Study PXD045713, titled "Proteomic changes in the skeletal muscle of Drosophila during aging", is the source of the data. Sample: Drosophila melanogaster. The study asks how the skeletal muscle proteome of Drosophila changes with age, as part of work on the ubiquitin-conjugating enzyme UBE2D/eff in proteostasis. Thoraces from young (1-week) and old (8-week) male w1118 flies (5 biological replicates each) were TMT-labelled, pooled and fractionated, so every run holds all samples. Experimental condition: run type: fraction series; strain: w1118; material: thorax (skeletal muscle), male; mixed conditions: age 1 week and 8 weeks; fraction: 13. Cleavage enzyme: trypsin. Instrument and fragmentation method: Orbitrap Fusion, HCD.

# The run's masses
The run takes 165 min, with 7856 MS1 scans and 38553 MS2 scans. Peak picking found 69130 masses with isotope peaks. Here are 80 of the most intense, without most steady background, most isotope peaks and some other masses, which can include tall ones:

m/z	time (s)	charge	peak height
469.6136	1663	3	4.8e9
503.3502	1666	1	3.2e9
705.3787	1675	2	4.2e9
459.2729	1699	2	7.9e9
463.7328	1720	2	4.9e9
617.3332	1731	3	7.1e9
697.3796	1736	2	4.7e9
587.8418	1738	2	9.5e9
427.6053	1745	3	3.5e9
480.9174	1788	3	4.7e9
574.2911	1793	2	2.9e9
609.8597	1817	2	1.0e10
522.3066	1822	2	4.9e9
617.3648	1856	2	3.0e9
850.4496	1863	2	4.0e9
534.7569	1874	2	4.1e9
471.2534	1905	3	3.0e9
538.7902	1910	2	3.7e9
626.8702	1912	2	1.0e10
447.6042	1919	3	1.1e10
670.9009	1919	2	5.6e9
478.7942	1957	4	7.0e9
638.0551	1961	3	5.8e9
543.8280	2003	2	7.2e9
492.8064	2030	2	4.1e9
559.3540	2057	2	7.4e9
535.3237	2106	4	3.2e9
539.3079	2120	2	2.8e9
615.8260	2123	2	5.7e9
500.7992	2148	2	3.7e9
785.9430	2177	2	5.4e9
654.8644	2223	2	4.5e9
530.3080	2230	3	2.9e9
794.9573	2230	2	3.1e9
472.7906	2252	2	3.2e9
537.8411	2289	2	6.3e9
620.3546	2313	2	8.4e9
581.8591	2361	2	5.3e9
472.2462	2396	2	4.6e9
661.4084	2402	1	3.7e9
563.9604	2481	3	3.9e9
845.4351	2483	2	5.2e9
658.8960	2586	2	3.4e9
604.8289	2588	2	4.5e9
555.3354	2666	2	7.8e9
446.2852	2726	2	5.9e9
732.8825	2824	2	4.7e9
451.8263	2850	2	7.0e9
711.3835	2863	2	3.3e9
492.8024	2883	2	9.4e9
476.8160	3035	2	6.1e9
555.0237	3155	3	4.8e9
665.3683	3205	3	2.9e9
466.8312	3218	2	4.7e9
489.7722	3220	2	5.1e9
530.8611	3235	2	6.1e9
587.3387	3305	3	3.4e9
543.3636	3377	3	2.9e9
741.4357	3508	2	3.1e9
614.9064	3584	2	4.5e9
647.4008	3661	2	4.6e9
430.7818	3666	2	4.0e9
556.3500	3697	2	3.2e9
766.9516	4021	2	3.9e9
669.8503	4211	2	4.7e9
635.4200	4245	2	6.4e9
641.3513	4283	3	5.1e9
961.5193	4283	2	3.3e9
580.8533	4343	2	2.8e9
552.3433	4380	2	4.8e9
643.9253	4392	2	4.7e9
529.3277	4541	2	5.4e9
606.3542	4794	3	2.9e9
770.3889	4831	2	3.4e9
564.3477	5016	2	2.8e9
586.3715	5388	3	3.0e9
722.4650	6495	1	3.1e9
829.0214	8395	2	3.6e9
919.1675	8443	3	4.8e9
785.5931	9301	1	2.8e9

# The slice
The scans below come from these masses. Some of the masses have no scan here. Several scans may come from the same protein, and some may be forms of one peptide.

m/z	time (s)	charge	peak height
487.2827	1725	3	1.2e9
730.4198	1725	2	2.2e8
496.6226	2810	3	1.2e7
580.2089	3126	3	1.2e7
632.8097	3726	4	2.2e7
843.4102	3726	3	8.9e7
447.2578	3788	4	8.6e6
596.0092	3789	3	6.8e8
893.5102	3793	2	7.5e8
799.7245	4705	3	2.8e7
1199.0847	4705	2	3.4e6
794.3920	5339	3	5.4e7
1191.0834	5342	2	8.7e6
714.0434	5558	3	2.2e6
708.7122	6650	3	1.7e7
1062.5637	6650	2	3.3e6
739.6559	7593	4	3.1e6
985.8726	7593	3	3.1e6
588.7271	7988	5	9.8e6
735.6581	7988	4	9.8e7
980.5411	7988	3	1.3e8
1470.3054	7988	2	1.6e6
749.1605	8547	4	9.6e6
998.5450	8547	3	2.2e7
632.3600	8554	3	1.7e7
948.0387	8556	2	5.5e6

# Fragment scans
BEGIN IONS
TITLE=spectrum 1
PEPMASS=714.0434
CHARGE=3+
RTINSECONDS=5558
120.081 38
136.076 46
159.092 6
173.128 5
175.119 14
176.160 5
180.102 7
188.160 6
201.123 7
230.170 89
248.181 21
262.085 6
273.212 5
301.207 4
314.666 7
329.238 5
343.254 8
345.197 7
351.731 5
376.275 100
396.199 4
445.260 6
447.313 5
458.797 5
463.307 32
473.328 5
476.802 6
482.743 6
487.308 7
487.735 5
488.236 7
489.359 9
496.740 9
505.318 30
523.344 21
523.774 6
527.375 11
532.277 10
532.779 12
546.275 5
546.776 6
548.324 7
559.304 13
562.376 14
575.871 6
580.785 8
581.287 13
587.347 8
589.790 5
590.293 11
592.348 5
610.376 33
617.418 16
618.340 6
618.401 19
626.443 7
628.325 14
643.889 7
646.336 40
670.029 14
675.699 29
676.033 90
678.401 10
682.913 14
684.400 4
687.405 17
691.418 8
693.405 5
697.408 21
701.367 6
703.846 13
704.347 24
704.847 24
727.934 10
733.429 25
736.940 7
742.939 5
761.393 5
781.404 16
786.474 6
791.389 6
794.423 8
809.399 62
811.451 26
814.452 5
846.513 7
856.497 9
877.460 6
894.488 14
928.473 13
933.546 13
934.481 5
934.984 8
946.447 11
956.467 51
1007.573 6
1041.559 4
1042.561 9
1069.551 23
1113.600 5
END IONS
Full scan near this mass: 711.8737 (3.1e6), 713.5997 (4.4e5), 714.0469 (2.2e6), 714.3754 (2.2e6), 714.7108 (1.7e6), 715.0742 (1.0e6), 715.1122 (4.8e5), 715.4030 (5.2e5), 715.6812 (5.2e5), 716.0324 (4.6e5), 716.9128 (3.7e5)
Peptide matches:
1) (tmt)-SGANSYFLLM(ox)NSSFK(tmt) - secure, 99%
Protein: Acetyl-CoA carboxylase, isoform A (Acc, A1Z784)
Ion assignments:
ion	m/z
y1	376.275
y2	523.344
y3	610.376
y4	697.408
y5	811.451
b3	445.260
b4	559.304
b5	646.336
b6	809.399
b7	956.467
b8	1069.551
y5-17	794.423
y6-64	894.488
y7-64	1007.573
b5-18	628.325
b6-18	791.389
a5	618.340
a6	781.404
a7	928.473
a8	1041.559
imm(F)	120.081
imm(Y)	136.076
tag ion	230.170

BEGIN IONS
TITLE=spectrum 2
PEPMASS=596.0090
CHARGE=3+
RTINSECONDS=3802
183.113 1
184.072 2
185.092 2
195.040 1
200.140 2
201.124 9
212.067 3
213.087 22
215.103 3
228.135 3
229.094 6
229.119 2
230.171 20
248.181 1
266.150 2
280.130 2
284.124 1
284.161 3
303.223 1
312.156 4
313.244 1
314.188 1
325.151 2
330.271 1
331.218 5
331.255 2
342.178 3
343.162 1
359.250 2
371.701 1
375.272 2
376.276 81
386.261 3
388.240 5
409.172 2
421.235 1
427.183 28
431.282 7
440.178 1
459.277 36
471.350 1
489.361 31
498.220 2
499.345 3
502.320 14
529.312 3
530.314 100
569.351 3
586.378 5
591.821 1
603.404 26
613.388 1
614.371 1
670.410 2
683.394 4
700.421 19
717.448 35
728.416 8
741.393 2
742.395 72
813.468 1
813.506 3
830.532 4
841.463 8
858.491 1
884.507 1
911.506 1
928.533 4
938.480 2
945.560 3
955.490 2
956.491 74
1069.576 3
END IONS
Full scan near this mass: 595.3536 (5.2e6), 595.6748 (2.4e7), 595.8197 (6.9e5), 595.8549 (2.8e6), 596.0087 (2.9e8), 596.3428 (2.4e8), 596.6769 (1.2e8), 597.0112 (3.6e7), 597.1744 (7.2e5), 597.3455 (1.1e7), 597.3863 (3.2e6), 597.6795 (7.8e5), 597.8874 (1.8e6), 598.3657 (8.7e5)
Peptide matches:
1) (tmt)-TGAAPDVDINNIK(tmt) - secure, 99%
Protein: transketolase (Tkt, Q9VHN7)
Ion assignments:
ion	m/z
y1	376.276
y2	489.361
y3	603.404
y4	717.448
y5	830.532
y6	945.560
b1	331.218
b2	388.240
b3	459.277
b4	530.314
b6	742.395
b7	841.463
b8	956.491
b9	1069.576
y1-17	359.250
y2-18	471.350
y3-17	586.378
y4-17	700.421
y5-17	813.506
y6-17	928.533
b8-18	938.480
a1	303.223
a3	431.282
a4	502.320
a7	813.468
PD-28 internal	185.092
IN-28 internal	200.140
DI-28 internal	201.124
PD internal	213.087
DV internal	215.103
IN internal	228.135
NN internal	229.094
DI internal	229.119
APD internal	284.124
PDV internal	312.156
INN internal	342.178
DIN internal	343.162
PDVD internal	427.183
tag ion	230.171

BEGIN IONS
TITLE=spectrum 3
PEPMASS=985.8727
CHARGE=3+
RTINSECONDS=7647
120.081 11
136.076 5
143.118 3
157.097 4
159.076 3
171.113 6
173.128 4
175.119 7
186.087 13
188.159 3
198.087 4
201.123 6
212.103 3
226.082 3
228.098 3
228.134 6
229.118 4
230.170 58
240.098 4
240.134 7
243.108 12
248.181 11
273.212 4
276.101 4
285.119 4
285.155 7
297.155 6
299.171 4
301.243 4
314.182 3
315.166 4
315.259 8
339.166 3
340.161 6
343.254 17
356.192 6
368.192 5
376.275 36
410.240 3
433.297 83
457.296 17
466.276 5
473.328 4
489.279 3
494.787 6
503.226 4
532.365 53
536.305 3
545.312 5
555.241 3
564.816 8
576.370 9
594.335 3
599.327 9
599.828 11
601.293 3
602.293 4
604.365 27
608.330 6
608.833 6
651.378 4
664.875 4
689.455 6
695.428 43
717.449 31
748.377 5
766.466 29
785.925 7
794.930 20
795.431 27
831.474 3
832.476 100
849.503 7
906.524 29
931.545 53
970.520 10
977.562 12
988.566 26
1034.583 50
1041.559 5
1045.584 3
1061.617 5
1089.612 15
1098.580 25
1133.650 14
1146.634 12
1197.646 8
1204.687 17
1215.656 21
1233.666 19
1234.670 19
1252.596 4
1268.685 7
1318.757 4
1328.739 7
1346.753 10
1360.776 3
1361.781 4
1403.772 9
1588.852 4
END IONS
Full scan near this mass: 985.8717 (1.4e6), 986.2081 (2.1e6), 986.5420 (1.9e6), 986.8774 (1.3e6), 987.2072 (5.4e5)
Peptide matches:
1) (tmt)-LNFIDVGTGSLGQGVAVGAGM(ox)AYVGK(tmt) - secure, 99%
Protein: transketolase (Tkt, Q9VHN7)
Ion assignments:
ion	m/z
y1	376.275
y2	433.297
y3	532.365
y4	695.428
y5	766.466
y7	970.520
y8	1041.559
y9	1098.580
y10	1197.646
y10^2+	599.327
y11	1268.685
b1	343.254
b2	457.296
b3	604.365
b4	717.449
b5	832.476
b6	931.545
b7	988.566
b8	1089.612
b9	1146.634
b10	1233.666
b11	1346.753
b12	1403.772
b14	1588.852
y6-64	849.503
y7-64	906.524
y8-64	977.562
y9-64	1034.583
y10-64	1133.650
y11-64	1204.687
y13-64	1360.776
b10-18	1215.656
b11-18	1328.739
a1	315.259
a3	576.370
a4	689.455
a8	1061.617
a11	1318.757
LG-28 internal	143.118
VG internal	157.097
GT internal	159.076
LG internal	171.113
SL-28 internal	173.128
GQ internal	186.087
SL internal	201.123
GVA internal	228.134
ID internal	229.118
GQG internal	243.108
AGM(ox) internal	276.101
QGV internal	285.155
LGQ internal	299.171
VGTG internal	315.166
LGQG internal	356.192
imm(F)	120.081
imm(Y)	136.076
tag ion	230.170
y10^2+ isotope	599.828
b10 isotope	1234.670
y13-64 isotope	1361.781

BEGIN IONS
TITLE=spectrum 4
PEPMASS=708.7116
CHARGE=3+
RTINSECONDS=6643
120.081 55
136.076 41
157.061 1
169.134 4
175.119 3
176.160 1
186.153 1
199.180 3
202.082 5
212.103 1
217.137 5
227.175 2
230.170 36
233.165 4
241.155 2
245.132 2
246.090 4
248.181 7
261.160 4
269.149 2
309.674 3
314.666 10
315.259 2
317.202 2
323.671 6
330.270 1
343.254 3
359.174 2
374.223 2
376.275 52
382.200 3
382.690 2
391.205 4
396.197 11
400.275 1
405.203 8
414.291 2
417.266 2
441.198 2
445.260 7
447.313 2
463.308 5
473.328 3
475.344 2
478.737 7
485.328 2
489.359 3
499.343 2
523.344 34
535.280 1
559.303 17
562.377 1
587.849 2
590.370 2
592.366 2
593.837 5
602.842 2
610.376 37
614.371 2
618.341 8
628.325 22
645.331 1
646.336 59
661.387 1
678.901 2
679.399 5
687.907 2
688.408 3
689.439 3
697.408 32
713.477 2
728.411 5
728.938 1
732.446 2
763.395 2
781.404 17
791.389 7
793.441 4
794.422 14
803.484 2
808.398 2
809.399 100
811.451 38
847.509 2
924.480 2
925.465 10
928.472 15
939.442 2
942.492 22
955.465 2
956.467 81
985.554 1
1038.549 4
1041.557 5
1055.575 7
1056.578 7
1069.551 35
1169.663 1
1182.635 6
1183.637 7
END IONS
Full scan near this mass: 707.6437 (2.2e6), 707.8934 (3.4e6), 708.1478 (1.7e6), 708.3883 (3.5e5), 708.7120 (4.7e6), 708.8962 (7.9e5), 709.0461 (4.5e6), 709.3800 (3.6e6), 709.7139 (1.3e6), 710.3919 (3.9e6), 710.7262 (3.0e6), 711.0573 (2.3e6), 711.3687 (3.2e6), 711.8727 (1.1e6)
Compared with scan 1, this peptide measures about 16.00 Da lighter. Shared peaks include scan 1's b6, b7, b8, y1, y2, y3, y4 and y5.
Peptide matches:
1) (tmt)-SGANSYFLLMNSSFK(tmt) - secure, 99%
Protein: Acetyl-CoA carboxylase, isoform A (Acc, A1Z784)
Ion assignments:
ion	m/z
y1	376.275
y2	523.344
y3	610.376
y4	697.408
y5	811.451
y6	942.492
y7	1055.575
b1	317.202
b2	374.223
b3	445.260
b4	559.303
b5	646.336
b6	809.399
b7	956.467
b8	1069.551
b9	1182.635
y3-18	592.366
y4-18	679.399
y5-18	793.441
y5-17	794.422
y6-18	924.480
y6-17	925.465
y7-17	1038.549
b5-18	628.325
b6-18	791.389
b7-17	939.442
a3	417.266
a5	618.341
a6	781.404
a7	928.472
a8	1041.557
LL-28 internal	199.180
NS internal	202.082
LM-28 internal	217.137
LL internal	227.175
FL-28 internal	233.165
LM internal	245.132
MN internal	246.090
FL internal	261.160
LMN internal	359.174
imm(F)	120.081
imm(Y)	136.076
tag ion	230.170
y7 isotope	1056.578
b9 isotope	1183.637

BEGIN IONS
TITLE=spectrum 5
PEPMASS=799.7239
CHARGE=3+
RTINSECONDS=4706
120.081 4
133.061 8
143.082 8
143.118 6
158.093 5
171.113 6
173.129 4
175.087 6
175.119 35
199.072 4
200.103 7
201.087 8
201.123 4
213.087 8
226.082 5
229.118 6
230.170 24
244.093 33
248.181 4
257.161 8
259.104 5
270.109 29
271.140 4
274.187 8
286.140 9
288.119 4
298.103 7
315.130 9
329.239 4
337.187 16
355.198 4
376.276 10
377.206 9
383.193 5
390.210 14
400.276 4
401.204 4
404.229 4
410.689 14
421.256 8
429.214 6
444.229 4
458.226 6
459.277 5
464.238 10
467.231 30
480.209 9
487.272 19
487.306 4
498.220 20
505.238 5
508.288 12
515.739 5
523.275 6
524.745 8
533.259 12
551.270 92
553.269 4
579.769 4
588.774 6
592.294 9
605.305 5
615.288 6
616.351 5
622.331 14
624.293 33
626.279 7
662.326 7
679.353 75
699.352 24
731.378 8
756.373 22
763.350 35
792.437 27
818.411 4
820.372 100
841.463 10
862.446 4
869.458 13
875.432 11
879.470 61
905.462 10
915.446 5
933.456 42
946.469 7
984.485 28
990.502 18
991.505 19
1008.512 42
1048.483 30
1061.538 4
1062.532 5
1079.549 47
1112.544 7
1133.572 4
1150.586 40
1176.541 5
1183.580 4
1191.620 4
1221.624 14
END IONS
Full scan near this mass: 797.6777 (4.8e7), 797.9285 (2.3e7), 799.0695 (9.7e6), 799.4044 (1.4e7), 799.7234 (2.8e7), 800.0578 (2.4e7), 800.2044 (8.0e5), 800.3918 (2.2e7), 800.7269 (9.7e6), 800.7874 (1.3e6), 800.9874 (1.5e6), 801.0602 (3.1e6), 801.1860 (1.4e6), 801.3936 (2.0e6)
Peptide matches:
1) (tmt)-M(ox)SSPDGLDQAAAESLGNSFVR - secure, 99%
Protein: Acetyl-CoA carboxylase, isoform A (Acc, A1Z784)
Ion assignments:
ion	m/z
y1	175.119
y2	274.187
y3	421.256
y4	508.288
y5	622.331
y6	679.353
y7	792.437
y8	879.470
y9	1008.512
y10	1079.549
y11	1150.586
y12	1221.624
y17^2+	875.432
b1	377.206
b2	464.238
b3	551.270
b5	763.350
b6	820.372
b7	933.456
b8	1048.483
b9	1176.541
y1-17	158.093
y2-17	257.161
y3-17	404.229
y5-17	605.305
y6-17	662.326
y8-17	862.446
y9-18	990.502
y10-18	1061.538
y10-17	1062.532
b3-64	487.272
b3-18	533.259
b5-64	699.352
b6-64	756.373
b7-64	869.458
b7-18	915.446
b8-64	984.485
b9-64	1112.544
b10-64	1183.580
a3	523.275
a7	905.462
AA internal	143.082
GL-28 internal	143.118
GL internal	171.113
SL-28 internal	173.129
QA internal	200.103
AE internal	201.087
SL internal	201.123
PD internal	213.087
LD internal	229.118
DQ internal	244.093
GNS internal	259.104
PDG internal	270.109
QAA internal	271.140
DGL internal	286.140
AES internal	288.119
DQA internal	315.130
PDGL internal	383.193
AESL internal	401.204
PDGLD internal	498.220
PDGLDQ internal	626.279
imm(F)	120.081
tag ion	230.170
y9-18 isotope	991.505

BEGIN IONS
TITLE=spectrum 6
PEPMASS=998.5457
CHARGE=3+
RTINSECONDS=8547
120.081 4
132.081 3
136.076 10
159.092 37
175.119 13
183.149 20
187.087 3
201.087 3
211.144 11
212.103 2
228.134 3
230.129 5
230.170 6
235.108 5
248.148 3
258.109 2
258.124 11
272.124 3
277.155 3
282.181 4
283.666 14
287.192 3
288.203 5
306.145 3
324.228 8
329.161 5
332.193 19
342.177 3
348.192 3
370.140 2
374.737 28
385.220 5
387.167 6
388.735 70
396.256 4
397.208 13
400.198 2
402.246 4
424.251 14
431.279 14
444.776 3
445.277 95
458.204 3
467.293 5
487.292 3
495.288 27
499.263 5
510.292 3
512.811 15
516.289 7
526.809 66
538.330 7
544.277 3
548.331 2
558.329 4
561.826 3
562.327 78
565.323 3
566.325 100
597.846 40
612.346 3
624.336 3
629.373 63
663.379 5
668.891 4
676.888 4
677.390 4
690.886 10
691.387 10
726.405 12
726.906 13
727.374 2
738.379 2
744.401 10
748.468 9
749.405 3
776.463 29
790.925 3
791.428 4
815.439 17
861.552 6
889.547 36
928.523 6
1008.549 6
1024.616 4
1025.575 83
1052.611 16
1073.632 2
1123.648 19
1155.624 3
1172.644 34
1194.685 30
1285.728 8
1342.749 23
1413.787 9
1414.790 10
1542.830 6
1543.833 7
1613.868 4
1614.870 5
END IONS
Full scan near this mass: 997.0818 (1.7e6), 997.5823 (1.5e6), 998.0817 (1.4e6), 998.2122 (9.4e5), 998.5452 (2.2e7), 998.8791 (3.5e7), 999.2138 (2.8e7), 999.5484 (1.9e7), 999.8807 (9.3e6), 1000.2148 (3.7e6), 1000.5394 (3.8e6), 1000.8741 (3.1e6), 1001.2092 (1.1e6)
Peptide matches:
1) (tmt)-GHAAPILYAAWAEAGLFPIADLNNLR - secure, 99%
Protein: transketolase (Tkt, Q9VHN7)
Ion assignments:
ion	m/z
y1	175.119
y2	288.203
y3	402.246
y4	516.289
y5	629.373
y6	744.401
y7	815.439
y8	928.523
y9	1025.575
y10	1172.644
y11	1285.728
y12	1342.749
y13	1413.787
y14	1542.830
y15	1613.868
b1	287.192
b2	424.251
b3	495.288
b3^2+	248.148
b4	566.325
b4^2+	283.666
b5	663.379
b5^2+	332.193
b6	776.463
b6^2+	388.735
b7	889.547
b7^2+	445.277
b8	1052.611
b8^2+	526.809
b9	1123.648
b9^2+	562.327
b10	1194.685
b10^2+	597.846
b11^2+	690.886
b12^2+	726.405
b13^2+	790.925
y3-17	385.220
y4-17	499.263
y5-17	612.346
y6-17	727.374
y9-17	1008.549
y10-17	1155.624
a2	396.256
a3	467.293
a4	538.330
a6	748.468
a7	861.552
a8	1024.616
PI-28 internal	183.149
AE internal	201.087
PI internal	211.144
LN internal	228.134
AW-28 internal	230.129
YA internal	235.108
EAG internal	258.109
AW internal	258.124
AEA internal	272.124
LY internal	277.155
API internal	282.181
YAA internal	306.145
PIL internal	324.228
AAW internal	329.161
LNN internal	342.177
LYA internal	348.192
WAE internal	387.167
PIAD internal	397.208
AAWA internal	400.198
AWAE internal	458.204
PILY internal	487.292
PIADL internal	510.292
PILYA internal	558.329
PIADLN internal	624.336
imm(F)	120.081
imm(Y)	136.076
imm(W)	159.092
tag ion	230.170
b11^2+ isotope	691.387
b12^2+ isotope	726.906
b13^2+ isotope	791.428
y13 isotope	1414.790
y14 isotope	1543.833
y15 isotope	1614.870

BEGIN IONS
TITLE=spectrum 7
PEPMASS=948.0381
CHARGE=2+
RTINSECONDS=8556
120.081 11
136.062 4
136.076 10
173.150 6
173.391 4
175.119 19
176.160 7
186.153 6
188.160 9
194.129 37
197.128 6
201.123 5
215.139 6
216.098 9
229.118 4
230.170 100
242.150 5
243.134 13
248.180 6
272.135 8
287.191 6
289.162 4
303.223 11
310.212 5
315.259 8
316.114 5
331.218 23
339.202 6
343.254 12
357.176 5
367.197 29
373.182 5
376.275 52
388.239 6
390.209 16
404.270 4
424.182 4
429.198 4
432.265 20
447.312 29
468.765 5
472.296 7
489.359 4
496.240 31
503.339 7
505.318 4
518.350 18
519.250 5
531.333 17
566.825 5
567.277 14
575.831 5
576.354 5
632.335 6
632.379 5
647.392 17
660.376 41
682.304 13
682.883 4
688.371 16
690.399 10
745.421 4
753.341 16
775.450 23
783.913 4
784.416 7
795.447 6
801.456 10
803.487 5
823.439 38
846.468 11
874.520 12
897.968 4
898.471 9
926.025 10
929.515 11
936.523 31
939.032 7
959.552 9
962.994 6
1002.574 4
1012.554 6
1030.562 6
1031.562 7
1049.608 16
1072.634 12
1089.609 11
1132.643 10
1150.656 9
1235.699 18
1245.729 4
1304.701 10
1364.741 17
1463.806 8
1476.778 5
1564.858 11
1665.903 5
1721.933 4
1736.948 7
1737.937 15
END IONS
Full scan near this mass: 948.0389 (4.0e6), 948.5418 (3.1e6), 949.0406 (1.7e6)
Peptide matches:
1) (tmt)-TTVEYLITLLETNR - secure, 99%
Protein: Acetyl-CoA carboxylase, isoform A (Acc, A1Z784)
Ion assignments:
ion	m/z
y1	175.119
y2	289.162
y3	390.209
y4	519.250
y5	632.335
y6	745.421
y7	846.468
y8	959.552
y9	1072.634
y10	1235.699
y11	1364.741
y12	1463.806
y13	1564.858
b1	331.218
b2	432.265
b3	531.333
b4	660.376
b5	823.439
b6	936.523
b7	1049.608
b8	1150.656
y2-17	272.135
y3-17	373.182
b8-18	1132.643
b9-18	1245.729
a1	303.223
a2	404.270
a3	503.339
a4	632.379
a5	795.447
precursor-18^2+	939.032
imm(Y)	136.076
tag ion	230.170

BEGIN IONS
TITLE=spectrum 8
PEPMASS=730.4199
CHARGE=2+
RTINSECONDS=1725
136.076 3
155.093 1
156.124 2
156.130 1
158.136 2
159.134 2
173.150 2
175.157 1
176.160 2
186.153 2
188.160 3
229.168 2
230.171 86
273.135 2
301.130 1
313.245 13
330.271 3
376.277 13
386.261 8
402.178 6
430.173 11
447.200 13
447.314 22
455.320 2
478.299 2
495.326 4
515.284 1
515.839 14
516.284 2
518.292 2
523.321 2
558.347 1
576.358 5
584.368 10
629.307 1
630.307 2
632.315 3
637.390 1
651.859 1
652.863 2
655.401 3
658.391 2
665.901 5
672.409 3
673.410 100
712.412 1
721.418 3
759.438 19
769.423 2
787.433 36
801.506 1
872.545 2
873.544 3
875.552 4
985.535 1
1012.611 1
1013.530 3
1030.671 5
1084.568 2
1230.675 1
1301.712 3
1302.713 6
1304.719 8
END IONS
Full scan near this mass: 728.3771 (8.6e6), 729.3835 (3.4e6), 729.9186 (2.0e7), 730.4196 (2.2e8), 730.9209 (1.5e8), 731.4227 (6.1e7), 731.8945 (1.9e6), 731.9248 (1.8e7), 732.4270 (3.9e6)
Peptide matches:
1) (ac)-SYHK(tmt)PEAK(tmt) - secure, 99%
Protein: transketolase (Tkt, Q9VHN7)
Ion assignments:
ion	m/z
y1	376.277
y2	447.314
y3	576.358
y4	673.410
y5	1030.671
y5^2+	515.839
y6^2+	584.368
y7^2+	665.901
b3	430.173
b4	787.433
b6	1013.530
b7	1084.568
y3-18	558.347
y4-18	655.401
b4-18	769.423
a3	402.178
a4	759.438
a6	985.535
precursor-18^2+	721.418
YH-28 internal	273.135
YH internal	301.130
K(tmt)P internal	455.320
HK(tmt) internal	495.326
YHK(tmt) internal	658.391
imm(Y)	136.076
tag ion	230.171

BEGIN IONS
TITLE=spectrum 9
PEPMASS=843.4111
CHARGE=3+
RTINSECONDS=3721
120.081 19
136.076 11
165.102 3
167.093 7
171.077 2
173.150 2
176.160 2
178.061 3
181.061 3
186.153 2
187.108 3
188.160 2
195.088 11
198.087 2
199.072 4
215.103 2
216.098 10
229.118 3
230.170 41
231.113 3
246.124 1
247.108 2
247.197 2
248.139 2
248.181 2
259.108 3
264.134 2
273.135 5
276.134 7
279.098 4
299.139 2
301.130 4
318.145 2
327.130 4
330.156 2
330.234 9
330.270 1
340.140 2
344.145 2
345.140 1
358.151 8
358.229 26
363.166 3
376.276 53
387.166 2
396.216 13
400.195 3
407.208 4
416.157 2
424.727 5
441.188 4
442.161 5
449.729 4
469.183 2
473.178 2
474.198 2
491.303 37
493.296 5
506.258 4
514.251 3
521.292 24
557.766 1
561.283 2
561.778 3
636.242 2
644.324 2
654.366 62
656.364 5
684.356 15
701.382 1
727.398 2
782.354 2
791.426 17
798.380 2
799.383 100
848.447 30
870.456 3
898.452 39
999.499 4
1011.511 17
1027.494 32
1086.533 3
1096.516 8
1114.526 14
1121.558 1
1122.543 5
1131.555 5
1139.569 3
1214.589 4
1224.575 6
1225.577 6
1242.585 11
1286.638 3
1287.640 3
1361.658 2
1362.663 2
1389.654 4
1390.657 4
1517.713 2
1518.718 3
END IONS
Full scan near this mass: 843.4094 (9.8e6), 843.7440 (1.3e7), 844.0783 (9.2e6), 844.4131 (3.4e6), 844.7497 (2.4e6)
Peptide matches:
1) (tmt)-QYYDVESQFQYGHYDK(tmt) - secure, 99%
Protein: Acetyl-CoA carboxylase, isoform A (Acc, A1Z784)
Ion assignments:
ion	m/z
y1	376.276
y2	491.303
y3	654.366
y4	791.426
y4^2+	396.216
y5	848.447
y5^2+	424.727
y6	1011.511
y6^2+	506.258
y7	1139.569
y8	1286.638
b1	358.229
b2	521.292
b3	684.356
b4	799.383
b5	898.452
b6	1027.494
b7	1114.526
b8	1242.585
b9	1389.654
b10	1517.713
y7-18	1121.558
y7-17	1122.543
y7-18^2+	561.283
y7-17^2+	561.778
b4-17	782.354
b7-18	1096.516
b8-18	1224.575
a1	330.234
a2	493.296
a3	656.364
a5	870.456
a6	999.499
a7	1086.533
a8	1214.589
a9	1361.658
GH-28 internal	167.093
DV-28 internal	187.108
GH internal	195.088
SQ-18 internal	198.087
DV internal	215.103
SQ internal	216.098
VE internal	229.118
QF-28 internal	248.139
HY-28 internal	273.135
QF internal	276.134
YD internal	279.098
HY internal	301.130
ESQ-18 internal	327.130
DVE internal	344.145
ESQ internal	345.140
YGH internal	358.151
SQF internal	363.166
HYD internal	416.157
YYD internal	442.161
GHYD internal	473.178
imm(F)	120.081
imm(Y)	136.076
tag ion	230.170
b8-18 isotope	1225.577
y8 isotope	1287.640
a9 isotope	1362.663
b9 isotope	1390.657
b10 isotope	1518.718

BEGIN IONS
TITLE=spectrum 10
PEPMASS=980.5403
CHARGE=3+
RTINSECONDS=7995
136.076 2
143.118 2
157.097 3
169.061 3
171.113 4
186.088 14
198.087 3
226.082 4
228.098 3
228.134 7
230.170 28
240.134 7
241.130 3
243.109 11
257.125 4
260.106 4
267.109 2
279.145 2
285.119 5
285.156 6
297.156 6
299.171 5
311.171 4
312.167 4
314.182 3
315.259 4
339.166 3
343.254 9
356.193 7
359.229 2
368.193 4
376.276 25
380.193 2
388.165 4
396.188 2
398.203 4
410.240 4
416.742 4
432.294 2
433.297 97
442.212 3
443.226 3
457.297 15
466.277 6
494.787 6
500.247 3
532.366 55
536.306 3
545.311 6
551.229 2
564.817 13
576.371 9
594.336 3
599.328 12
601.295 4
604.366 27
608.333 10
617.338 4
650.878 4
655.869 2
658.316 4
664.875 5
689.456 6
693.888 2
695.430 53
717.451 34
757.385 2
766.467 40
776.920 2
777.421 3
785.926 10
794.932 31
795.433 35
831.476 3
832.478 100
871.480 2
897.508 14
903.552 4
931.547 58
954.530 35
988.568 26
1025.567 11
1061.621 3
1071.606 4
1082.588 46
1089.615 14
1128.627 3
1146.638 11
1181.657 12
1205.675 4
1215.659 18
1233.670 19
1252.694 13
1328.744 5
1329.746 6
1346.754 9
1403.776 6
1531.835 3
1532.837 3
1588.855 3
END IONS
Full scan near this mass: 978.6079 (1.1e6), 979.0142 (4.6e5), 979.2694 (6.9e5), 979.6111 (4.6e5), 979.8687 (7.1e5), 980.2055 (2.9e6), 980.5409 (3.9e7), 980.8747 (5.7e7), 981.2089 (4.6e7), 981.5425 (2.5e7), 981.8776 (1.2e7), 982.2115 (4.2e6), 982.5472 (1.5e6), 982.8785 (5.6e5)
Against scan 3, the neutral mass is about 16.00 Da lighter. The peaks in common include that scan's b11, b12, b14, y1, y2, y3, y4 and y5. Shifted by that mass: scan 3's y7 to 954.530, y8 to 1025.567, y9 to 1082.588, y10 to 1181.657, y11 to 1252.694.
Peptide matches:
1) (tmt)-LNFIDVGTGSLGQGVAVGAGMAYVGK(tmt) - secure, 99%
Protein: transketolase (Tkt, Q9VHN7)
Ion assignments:
ion	m/z
y1	376.276
y2	433.297
y3	532.366
y4	695.430
y5	766.467
y6	897.508
y7	954.530
y8	1025.567
y9	1082.588
y10	1181.657
y11	1252.694
b1	343.254
b2	457.297
b3	604.366
b4	717.451
b5	832.478
b6	931.547
b7	988.568
b8	1089.615
b9	1146.638
b10	1233.670
b11	1346.754
b12	1403.776
b13	1531.835
b14	1588.855
b8-18	1071.606
b9-18	1128.627
b10-18	1215.659
b11-18	1328.744
a1	315.259
a3	576.371
a4	689.456
a6	903.552
a8	1061.621
a10	1205.675
LG-28 internal	143.118
VG internal	157.097
LG internal	171.113
GQ internal	186.088
GVA internal	228.134
GQG internal	243.109
AGM internal	260.106
QGV internal	285.156
LGQ internal	299.171
LGQG internal	356.193
imm(Y)	136.076
tag ion	230.170
b11-18 isotope	1329.746
b13 isotope	1532.837

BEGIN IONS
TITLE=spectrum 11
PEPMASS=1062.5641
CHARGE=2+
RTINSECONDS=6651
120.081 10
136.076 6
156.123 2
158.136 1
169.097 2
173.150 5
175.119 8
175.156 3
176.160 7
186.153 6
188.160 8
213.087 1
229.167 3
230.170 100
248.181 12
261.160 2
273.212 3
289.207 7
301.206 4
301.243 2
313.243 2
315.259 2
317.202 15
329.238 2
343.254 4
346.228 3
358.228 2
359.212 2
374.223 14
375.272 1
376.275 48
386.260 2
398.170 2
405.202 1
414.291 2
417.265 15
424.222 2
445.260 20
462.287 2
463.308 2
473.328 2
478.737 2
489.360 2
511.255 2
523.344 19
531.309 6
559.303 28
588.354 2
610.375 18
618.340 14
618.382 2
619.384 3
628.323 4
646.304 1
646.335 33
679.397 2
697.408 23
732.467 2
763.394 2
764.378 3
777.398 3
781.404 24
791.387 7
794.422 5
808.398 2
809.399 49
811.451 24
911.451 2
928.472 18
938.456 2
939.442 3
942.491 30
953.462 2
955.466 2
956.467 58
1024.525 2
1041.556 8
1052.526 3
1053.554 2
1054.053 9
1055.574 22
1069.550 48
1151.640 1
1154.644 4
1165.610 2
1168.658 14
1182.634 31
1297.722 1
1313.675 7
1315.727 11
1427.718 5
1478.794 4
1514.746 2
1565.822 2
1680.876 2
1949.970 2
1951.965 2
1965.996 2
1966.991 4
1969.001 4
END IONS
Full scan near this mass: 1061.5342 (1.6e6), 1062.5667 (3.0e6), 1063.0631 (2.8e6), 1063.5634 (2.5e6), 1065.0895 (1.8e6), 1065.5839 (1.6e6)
Same neutral mass as scan 4, in a different charge state and at about the same time. Recurring here: that scan's b9, y1, y2, y3, y4, y5, y6 and y7.
Peptide matches:
1) (tmt)-SGANSYFLLMNSSFK(tmt) - secure, 99%
Protein: Acetyl-CoA carboxylase, isoform A (Acc, A1Z784)
Ion assignments:
ion	m/z
y1	376.275
y2	523.344
y3	610.375
y4	697.408
y5	811.451
y6	942.491
y7	1055.574
y8	1168.658
y9	1315.727
y10	1478.794
y11	1565.822
b1	317.202
b2	374.223
b3	445.260
b4	559.303
b5	646.335
b6	809.399
b7	956.467
b8	1069.550
b9	1182.634
b10	1313.675
b11	1427.718
b12	1514.746
y4-18	679.397
y5-17	794.422
y8-17	1151.640
y9-18	1297.722
b5-18	628.323
b6-18	791.387
b7-18	938.456
b7-17	939.442
b8-17	1052.526
b9-17	1165.610
a1	289.207
a2	346.228
a3	417.265
a4	531.309
a5	618.340
a6	781.404
a7	928.472
a8	1041.556
a9	1154.644
precursor-18^2+	1053.554
precursor-17^2+	1054.053
FL internal	261.160
SYF internal	398.170
YFL internal	424.222
SYFL internal	511.255
imm(F)	120.081
imm(Y)	136.076
tag ion	230.170

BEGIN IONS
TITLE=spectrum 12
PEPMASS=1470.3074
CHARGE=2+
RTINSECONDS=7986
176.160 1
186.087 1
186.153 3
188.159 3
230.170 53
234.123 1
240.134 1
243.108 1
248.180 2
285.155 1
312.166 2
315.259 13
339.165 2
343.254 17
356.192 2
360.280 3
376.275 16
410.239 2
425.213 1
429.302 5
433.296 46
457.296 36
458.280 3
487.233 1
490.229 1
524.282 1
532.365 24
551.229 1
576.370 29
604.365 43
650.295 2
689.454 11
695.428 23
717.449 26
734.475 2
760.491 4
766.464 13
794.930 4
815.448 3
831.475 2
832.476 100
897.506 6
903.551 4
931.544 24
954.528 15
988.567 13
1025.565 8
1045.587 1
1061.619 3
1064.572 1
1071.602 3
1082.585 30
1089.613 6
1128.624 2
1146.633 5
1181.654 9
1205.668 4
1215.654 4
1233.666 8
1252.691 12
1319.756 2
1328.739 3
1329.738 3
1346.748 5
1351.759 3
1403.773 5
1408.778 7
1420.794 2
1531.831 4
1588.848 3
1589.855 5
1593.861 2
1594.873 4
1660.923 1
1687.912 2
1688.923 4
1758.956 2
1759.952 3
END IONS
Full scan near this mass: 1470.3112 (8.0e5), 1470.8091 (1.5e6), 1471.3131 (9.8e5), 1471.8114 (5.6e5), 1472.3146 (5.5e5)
Same neutral mass as scan 10, in a different charge state and at about the same time. Shared peaks include scan 10's y4, y5, y6, y7, y8, y9, y10 and y11.
Peptide matches:
1) (tmt)-LNFIDVGTGSLGQGVAVGAGMAYVGK(tmt) - secure, 99%
Protein: transketolase (Tkt, Q9VHN7)
Ion assignments:
ion	m/z
y1	376.275
y2	433.296
y3	532.365
y4	695.428
y5	766.464
y6	897.506
y7	954.528
y8	1025.565
y9	1082.585
y10	1181.654
y11	1252.691
y12	1351.759
y13	1408.778
y15	1593.861
b1	343.254
b2	457.296
b3	604.365
b4	717.449
b5	832.476
b6	931.544
b7	988.567
b8	1089.613
b9	1146.633
b10	1233.666
b11	1346.748
b12	1403.773
b13	1531.831
b14	1588.848
b15	1687.912
b16	1758.956
b5-17	815.448
b8-18	1071.602
b9-18	1128.624
b10-18	1215.654
b11-18	1328.739
a1	315.259
a2	429.302
a3	576.370
a4	689.454
a6	903.551
a8	1061.619
a10	1205.668
GQ internal	186.087
GQG internal	243.108
QGV internal	285.155
LGQG internal	356.192
NFID internal	490.229
tag ion	230.170
b11-18 isotope	1329.738
b14 isotope	1589.855
y15 isotope	1594.873
b15 isotope	1688.923
b16 isotope	1759.952

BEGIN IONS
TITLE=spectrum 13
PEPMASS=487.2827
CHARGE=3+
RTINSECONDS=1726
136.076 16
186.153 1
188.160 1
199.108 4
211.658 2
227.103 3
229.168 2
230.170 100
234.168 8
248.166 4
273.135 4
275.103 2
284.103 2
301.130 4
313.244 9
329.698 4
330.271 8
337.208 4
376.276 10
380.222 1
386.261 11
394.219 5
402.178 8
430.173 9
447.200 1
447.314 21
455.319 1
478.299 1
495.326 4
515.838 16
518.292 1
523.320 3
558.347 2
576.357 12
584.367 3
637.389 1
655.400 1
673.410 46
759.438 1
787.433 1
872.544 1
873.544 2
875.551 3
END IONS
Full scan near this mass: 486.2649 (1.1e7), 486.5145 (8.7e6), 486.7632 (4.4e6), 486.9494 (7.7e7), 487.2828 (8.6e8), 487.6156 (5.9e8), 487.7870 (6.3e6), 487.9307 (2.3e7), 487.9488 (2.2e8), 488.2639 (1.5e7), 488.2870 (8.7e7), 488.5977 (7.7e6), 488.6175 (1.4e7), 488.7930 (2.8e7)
Same neutral mass as scan 8, at another charge and at about the same time. The peaks in common include scan 8's b3, b4, y1, y2, y3, y4, y5^2+ and y6^2+.
Peptide matches:
1) (ac)-SYHK(tmt)PEAK(tmt) - secure, 99%
Protein: transketolase (Tkt, Q9VHN7)
Ion assignments:
ion	m/z
y1	376.276
y2	447.314
y3	576.357
y4	673.410
y4^2+	337.208
y5^2+	515.838
y6^2+	584.367
b3	430.173
b4	787.433
b4^2+	394.219
y3-18	558.347
y4-18	655.400
b2-18	275.103
a3	402.178
a4	759.438
PE-28 internal	199.108
PE internal	227.103
YH-28 internal	273.135
YH internal	301.130
K(tmt)P internal	455.319
HK(tmt) internal	495.326
imm(Y)	136.076
tag ion	230.170

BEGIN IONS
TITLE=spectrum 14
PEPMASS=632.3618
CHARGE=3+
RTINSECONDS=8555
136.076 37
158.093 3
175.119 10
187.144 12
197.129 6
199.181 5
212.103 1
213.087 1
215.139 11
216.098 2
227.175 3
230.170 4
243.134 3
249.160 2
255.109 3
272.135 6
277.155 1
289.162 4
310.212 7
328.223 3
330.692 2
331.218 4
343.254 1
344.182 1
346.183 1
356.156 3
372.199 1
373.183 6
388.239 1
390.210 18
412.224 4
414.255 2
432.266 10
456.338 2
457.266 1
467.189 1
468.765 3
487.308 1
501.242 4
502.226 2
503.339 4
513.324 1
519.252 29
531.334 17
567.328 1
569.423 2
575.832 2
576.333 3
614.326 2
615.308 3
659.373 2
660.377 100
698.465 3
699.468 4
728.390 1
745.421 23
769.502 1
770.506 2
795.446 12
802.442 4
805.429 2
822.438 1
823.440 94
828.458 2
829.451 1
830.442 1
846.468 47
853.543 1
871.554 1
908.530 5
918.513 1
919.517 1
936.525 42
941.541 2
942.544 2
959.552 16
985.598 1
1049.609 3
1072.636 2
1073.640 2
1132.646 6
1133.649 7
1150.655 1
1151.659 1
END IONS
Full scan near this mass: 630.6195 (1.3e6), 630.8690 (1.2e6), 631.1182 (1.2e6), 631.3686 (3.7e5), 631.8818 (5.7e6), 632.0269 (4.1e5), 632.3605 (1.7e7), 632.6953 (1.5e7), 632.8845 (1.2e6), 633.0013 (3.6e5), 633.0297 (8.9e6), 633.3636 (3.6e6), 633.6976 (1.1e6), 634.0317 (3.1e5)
Same neutral mass as scan 7, in a different charge state and at about the same time. Shared peaks include that scan's y1, y2, y3, y4, y6, y7, y8 and y9.
Peptide matches:
1) (tmt)-TTVEYLITLLETNR - secure, 99%
Protein: Acetyl-CoA carboxylase, isoform A (Acc, A1Z784)
Ion assignments:
ion	m/z
y1	175.119
y2	289.162
y3	390.210
y4	519.252
y6	745.421
y7	846.468
y8	959.552
y9	1072.636
b1	331.218
b2	432.266
b3	531.334
b4	660.377
b5	823.440
b6	936.525
b7	1049.609
b8	1150.655
y1-17	158.093
y2-17	272.135
y3-18	372.199
y3-17	373.183
y4-18	501.242
y4-17	502.226
y5-18	614.326
y5-17	615.308
y6-17	728.390
y7-18	828.458
y8-18	941.541
b2-18	414.255
b3-18	513.324
b5-18	805.429
b6-18	918.513
b8-18	1132.646
a3	503.339
a5	795.446
a6	908.530
IT-28 internal	187.144
IT-18 internal	197.129
LI-28 internal	199.181
IT internal	215.139
TN internal	216.098
LI internal	227.175
LE internal	243.134
YL-28 internal	249.160
YL internal	277.155
LIT-18 internal	310.212
LIT internal	328.223
LET internal	344.182
TLLE internal	457.266
imm(Y)	136.076
tag ion	230.170
b6-18 isotope	919.517
y8-18 isotope	942.544
y9 isotope	1073.640
b8-18 isotope	1133.649
b8 isotope	1151.659

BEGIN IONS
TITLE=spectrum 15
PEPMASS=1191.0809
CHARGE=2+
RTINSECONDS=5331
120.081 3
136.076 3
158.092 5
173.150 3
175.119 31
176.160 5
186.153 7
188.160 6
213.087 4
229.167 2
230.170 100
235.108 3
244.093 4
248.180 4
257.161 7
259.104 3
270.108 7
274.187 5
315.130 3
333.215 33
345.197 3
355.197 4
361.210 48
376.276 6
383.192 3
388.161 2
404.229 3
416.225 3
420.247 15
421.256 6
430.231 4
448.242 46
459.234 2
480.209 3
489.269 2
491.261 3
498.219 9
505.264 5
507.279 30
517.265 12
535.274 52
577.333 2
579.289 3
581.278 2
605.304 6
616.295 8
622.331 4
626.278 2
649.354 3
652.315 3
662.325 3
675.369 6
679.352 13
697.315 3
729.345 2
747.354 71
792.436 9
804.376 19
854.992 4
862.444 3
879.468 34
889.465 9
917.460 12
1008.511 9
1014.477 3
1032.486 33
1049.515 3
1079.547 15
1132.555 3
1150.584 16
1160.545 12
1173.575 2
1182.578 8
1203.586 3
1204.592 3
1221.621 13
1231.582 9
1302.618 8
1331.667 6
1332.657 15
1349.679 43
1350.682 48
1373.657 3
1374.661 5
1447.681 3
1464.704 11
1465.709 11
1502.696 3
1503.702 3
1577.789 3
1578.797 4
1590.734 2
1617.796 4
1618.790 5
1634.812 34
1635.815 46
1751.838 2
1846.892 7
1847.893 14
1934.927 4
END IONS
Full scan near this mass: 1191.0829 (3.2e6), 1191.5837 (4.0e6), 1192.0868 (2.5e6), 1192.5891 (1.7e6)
Compared with scan 5, this peptide measures about 16.00 Da lighter. Shared peaks include scan 5's y5, y6, y7, y8, y9, y10, y11 and y12. Shifted by that mass: scan 5's b1 to 361.210, b2 to 448.242, b3 to 535.274, b5 to 747.354, b6 to 804.376.
Peptide matches:
1) (tmt)-MSSPDGLDQAAAESLGNSFVR - secure, 99%
Protein: Acetyl-CoA carboxylase, isoform A (Acc, A1Z784)
Ion assignments:
ion	m/z
y1	175.119
y2	274.187
y3	421.256
y5	622.331
y6	679.352
y7	792.436
y8	879.468
y9	1008.511
y10	1079.547
y11	1150.584
y12	1221.621
y13	1349.679
y14	1464.704
y15	1577.789
y16	1634.812
y18	1846.892
b1	361.210
b2	448.242
b3	535.274
b5	747.354
b6	804.376
b7	917.460
b8	1032.486
b9	1160.545
b10	1231.582
b11	1302.618
b12	1373.657
b13	1502.696
y1-17	158.092
y2-17	257.161
y3-17	404.229
y4-17	491.261
y5-17	605.304
y6-17	662.325
y8-17	862.444
y12-17	1204.592
y13-18	1331.667
y13-17	1332.657
y14-17	1447.681
y16-17	1617.796
b2-18	430.231
b3-18	517.265
b5-18	729.345
b8-18	1014.477
a1	333.215
a2	420.247
a3	507.279
a7	889.465
a9	1132.555
a10	1203.586
precursor-17^2+	1182.578
PD internal	213.087
SF internal	235.108
DQ internal	244.093
GNS internal	259.104
PDG internal	270.108
DQA internal	315.130
PDGL internal	383.192
PDGLD internal	498.219
PDGLDQ internal	626.278
imm(F)	120.081
tag ion	230.170
y13 isotope	1350.682
b12 isotope	1374.661
y14 isotope	1465.709
b13 isotope	1503.702
y15 isotope	1578.797
y16-17 isotope	1618.790
y16 isotope	1635.815
y18 isotope	1847.893

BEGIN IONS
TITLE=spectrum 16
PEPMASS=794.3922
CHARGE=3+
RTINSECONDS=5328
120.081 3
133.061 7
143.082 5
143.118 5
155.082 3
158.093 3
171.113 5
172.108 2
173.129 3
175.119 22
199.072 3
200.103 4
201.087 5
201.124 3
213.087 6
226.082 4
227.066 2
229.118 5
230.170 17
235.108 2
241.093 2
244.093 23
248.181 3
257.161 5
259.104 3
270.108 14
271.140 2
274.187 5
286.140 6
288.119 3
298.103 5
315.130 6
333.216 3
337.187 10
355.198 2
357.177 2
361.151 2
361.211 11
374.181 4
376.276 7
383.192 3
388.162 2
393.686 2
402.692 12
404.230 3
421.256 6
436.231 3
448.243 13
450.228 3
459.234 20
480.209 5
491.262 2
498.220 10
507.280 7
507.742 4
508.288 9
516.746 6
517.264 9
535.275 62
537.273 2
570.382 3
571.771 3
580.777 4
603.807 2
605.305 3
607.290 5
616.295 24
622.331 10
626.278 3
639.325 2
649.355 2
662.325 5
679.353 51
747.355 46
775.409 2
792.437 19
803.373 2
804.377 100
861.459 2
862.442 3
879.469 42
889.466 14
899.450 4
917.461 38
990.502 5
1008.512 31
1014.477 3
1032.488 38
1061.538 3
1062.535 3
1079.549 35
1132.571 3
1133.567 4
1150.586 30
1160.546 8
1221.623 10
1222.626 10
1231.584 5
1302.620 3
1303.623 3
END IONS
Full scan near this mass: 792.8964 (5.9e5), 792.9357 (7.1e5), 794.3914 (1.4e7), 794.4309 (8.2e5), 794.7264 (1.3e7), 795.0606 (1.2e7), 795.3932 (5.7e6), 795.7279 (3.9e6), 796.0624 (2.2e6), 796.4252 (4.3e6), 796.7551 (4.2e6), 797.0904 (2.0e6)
The same neutral mass as scan 15, at another charge and at about the same time. Recurring here: that scan's y5, y6, y7, y8, y9, y10, y11 and y12.
Peptide matches:
1) (tmt)-MSSPDGLDQAAAESLGNSFVR - secure, 99%
Protein: Acetyl-CoA carboxylase, isoform A (Acc, A1Z784)
Ion assignments:
ion	m/z
y1	175.119
y2	274.187
y3	421.256
y4	508.288
y5	622.331
y6	679.353
y7	792.437
y8	879.469
y9	1008.512
y10	1079.549
y11	1150.586
y12	1221.623
b1	361.211
b2	448.243
b3	535.275
b5	747.355
b6	804.377
b7	917.461
b8	1032.488
b9	1160.546
b10	1231.584
b11	1302.620
y1-17	158.093
y2-17	257.161
y3-17	404.230
y4-17	491.262
y5-17	605.305
y6-17	662.325
y7-17	775.409
y8-18	861.459
y8-17	862.442
y9-18	990.502
y10-18	1061.538
y11-18	1132.571
y11-17	1133.567
b3-18	517.264
b7-18	899.450
b8-18	1014.477
a1	333.216
a3	507.280
a7	889.466
AA internal	143.082
GL-28 internal	143.118
GL internal	171.113
QA-28 internal	172.108
SL-28 internal	173.129
QA internal	200.103
AE internal	201.087
SL internal	201.124
PD internal	213.087
LD internal	229.118
SF internal	235.108
GNS-18 internal	241.093
DQ internal	244.093
GNS internal	259.104
PDG internal	270.108
QAA internal	271.140
DGL internal	286.140
AES internal	288.119
DQA internal	315.130
LDQ internal	357.177
PDGL internal	383.192
PDGLD internal	498.220
PDGLDQ internal	626.278
imm(F)	120.081
tag ion	230.170
y10-18 isotope	1062.535
y12 isotope	1222.626
b11 isotope	1303.623

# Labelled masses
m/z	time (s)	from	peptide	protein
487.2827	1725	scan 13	(ac)-SYHK(tmt)PEAK(tmt)	Tkt
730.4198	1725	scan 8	(ac)-SYHK(tmt)PEAK(tmt)	Tkt
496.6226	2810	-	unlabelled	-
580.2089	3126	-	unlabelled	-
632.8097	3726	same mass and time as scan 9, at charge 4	(tmt)-QYYDVESQFQYGHYDK(tmt)	Acc
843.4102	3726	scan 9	(tmt)-QYYDVESQFQYGHYDK(tmt)	Acc
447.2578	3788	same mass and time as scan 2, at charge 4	(tmt)-TGAAPDVDINNIK(tmt)	Tkt
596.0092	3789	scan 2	(tmt)-TGAAPDVDINNIK(tmt)	Tkt
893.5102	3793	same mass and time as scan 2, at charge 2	(tmt)-TGAAPDVDINNIK(tmt)	Tkt
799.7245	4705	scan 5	(tmt)-M(ox)SSPDGLDQAAAESLGNSFVR	Acc
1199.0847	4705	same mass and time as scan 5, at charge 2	(tmt)-M(ox)SSPDGLDQAAAESLGNSFVR	Acc
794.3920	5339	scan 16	(tmt)-MSSPDGLDQAAAESLGNSFVR	Acc
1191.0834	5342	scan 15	(tmt)-MSSPDGLDQAAAESLGNSFVR	Acc
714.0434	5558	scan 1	(tmt)-SGANSYFLLM(ox)NSSFK(tmt)	Acc
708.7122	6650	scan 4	(tmt)-SGANSYFLLMNSSFK(tmt)	Acc
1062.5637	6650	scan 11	(tmt)-SGANSYFLLMNSSFK(tmt)	Acc
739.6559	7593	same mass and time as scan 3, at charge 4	(tmt)-LNFIDVGTGSLGQGVAVGAGM(ox)AYVGK(tmt)	Tkt
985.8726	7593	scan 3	(tmt)-LNFIDVGTGSLGQGVAVGAGM(ox)AYVGK(tmt)	Tkt
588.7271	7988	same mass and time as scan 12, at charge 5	(tmt)-LNFIDVGTGSLGQGVAVGAGMAYVGK(tmt)	Tkt
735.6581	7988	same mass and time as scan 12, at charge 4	(tmt)-LNFIDVGTGSLGQGVAVGAGMAYVGK(tmt)	Tkt
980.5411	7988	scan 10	(tmt)-LNFIDVGTGSLGQGVAVGAGMAYVGK(tmt)	Tkt
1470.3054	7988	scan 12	(tmt)-LNFIDVGTGSLGQGVAVGAGMAYVGK(tmt)	Tkt
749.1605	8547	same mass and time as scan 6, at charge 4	(tmt)-GHAAPILYAAWAEAGLFPIADLNNLR	Tkt
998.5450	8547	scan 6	(tmt)-GHAAPILYAAWAEAGLFPIADLNNLR	Tkt
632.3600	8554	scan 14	(tmt)-TTVEYLITLLETNR	Acc
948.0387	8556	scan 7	(tmt)-TTVEYLITLLETNR	Acc

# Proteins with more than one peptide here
- Scans 1, 4, 5, 7, 9, 11, 14, 15 and 16: 4 peptides of Acetyl-CoA carboxylase, isoform A (Acc, A1Z784). These scans cover residues 726-739, 825-839, 1129-1144 and 1332-1352 of its 2482 residues.
- Scans 2, 3, 6, 8, 10, 12 and 13: 4 peptides of transketolase (Tkt, Q9VHN7). These scans cover residues 2-9, 75-100, 114-139 and 294-306 of its 626 residues.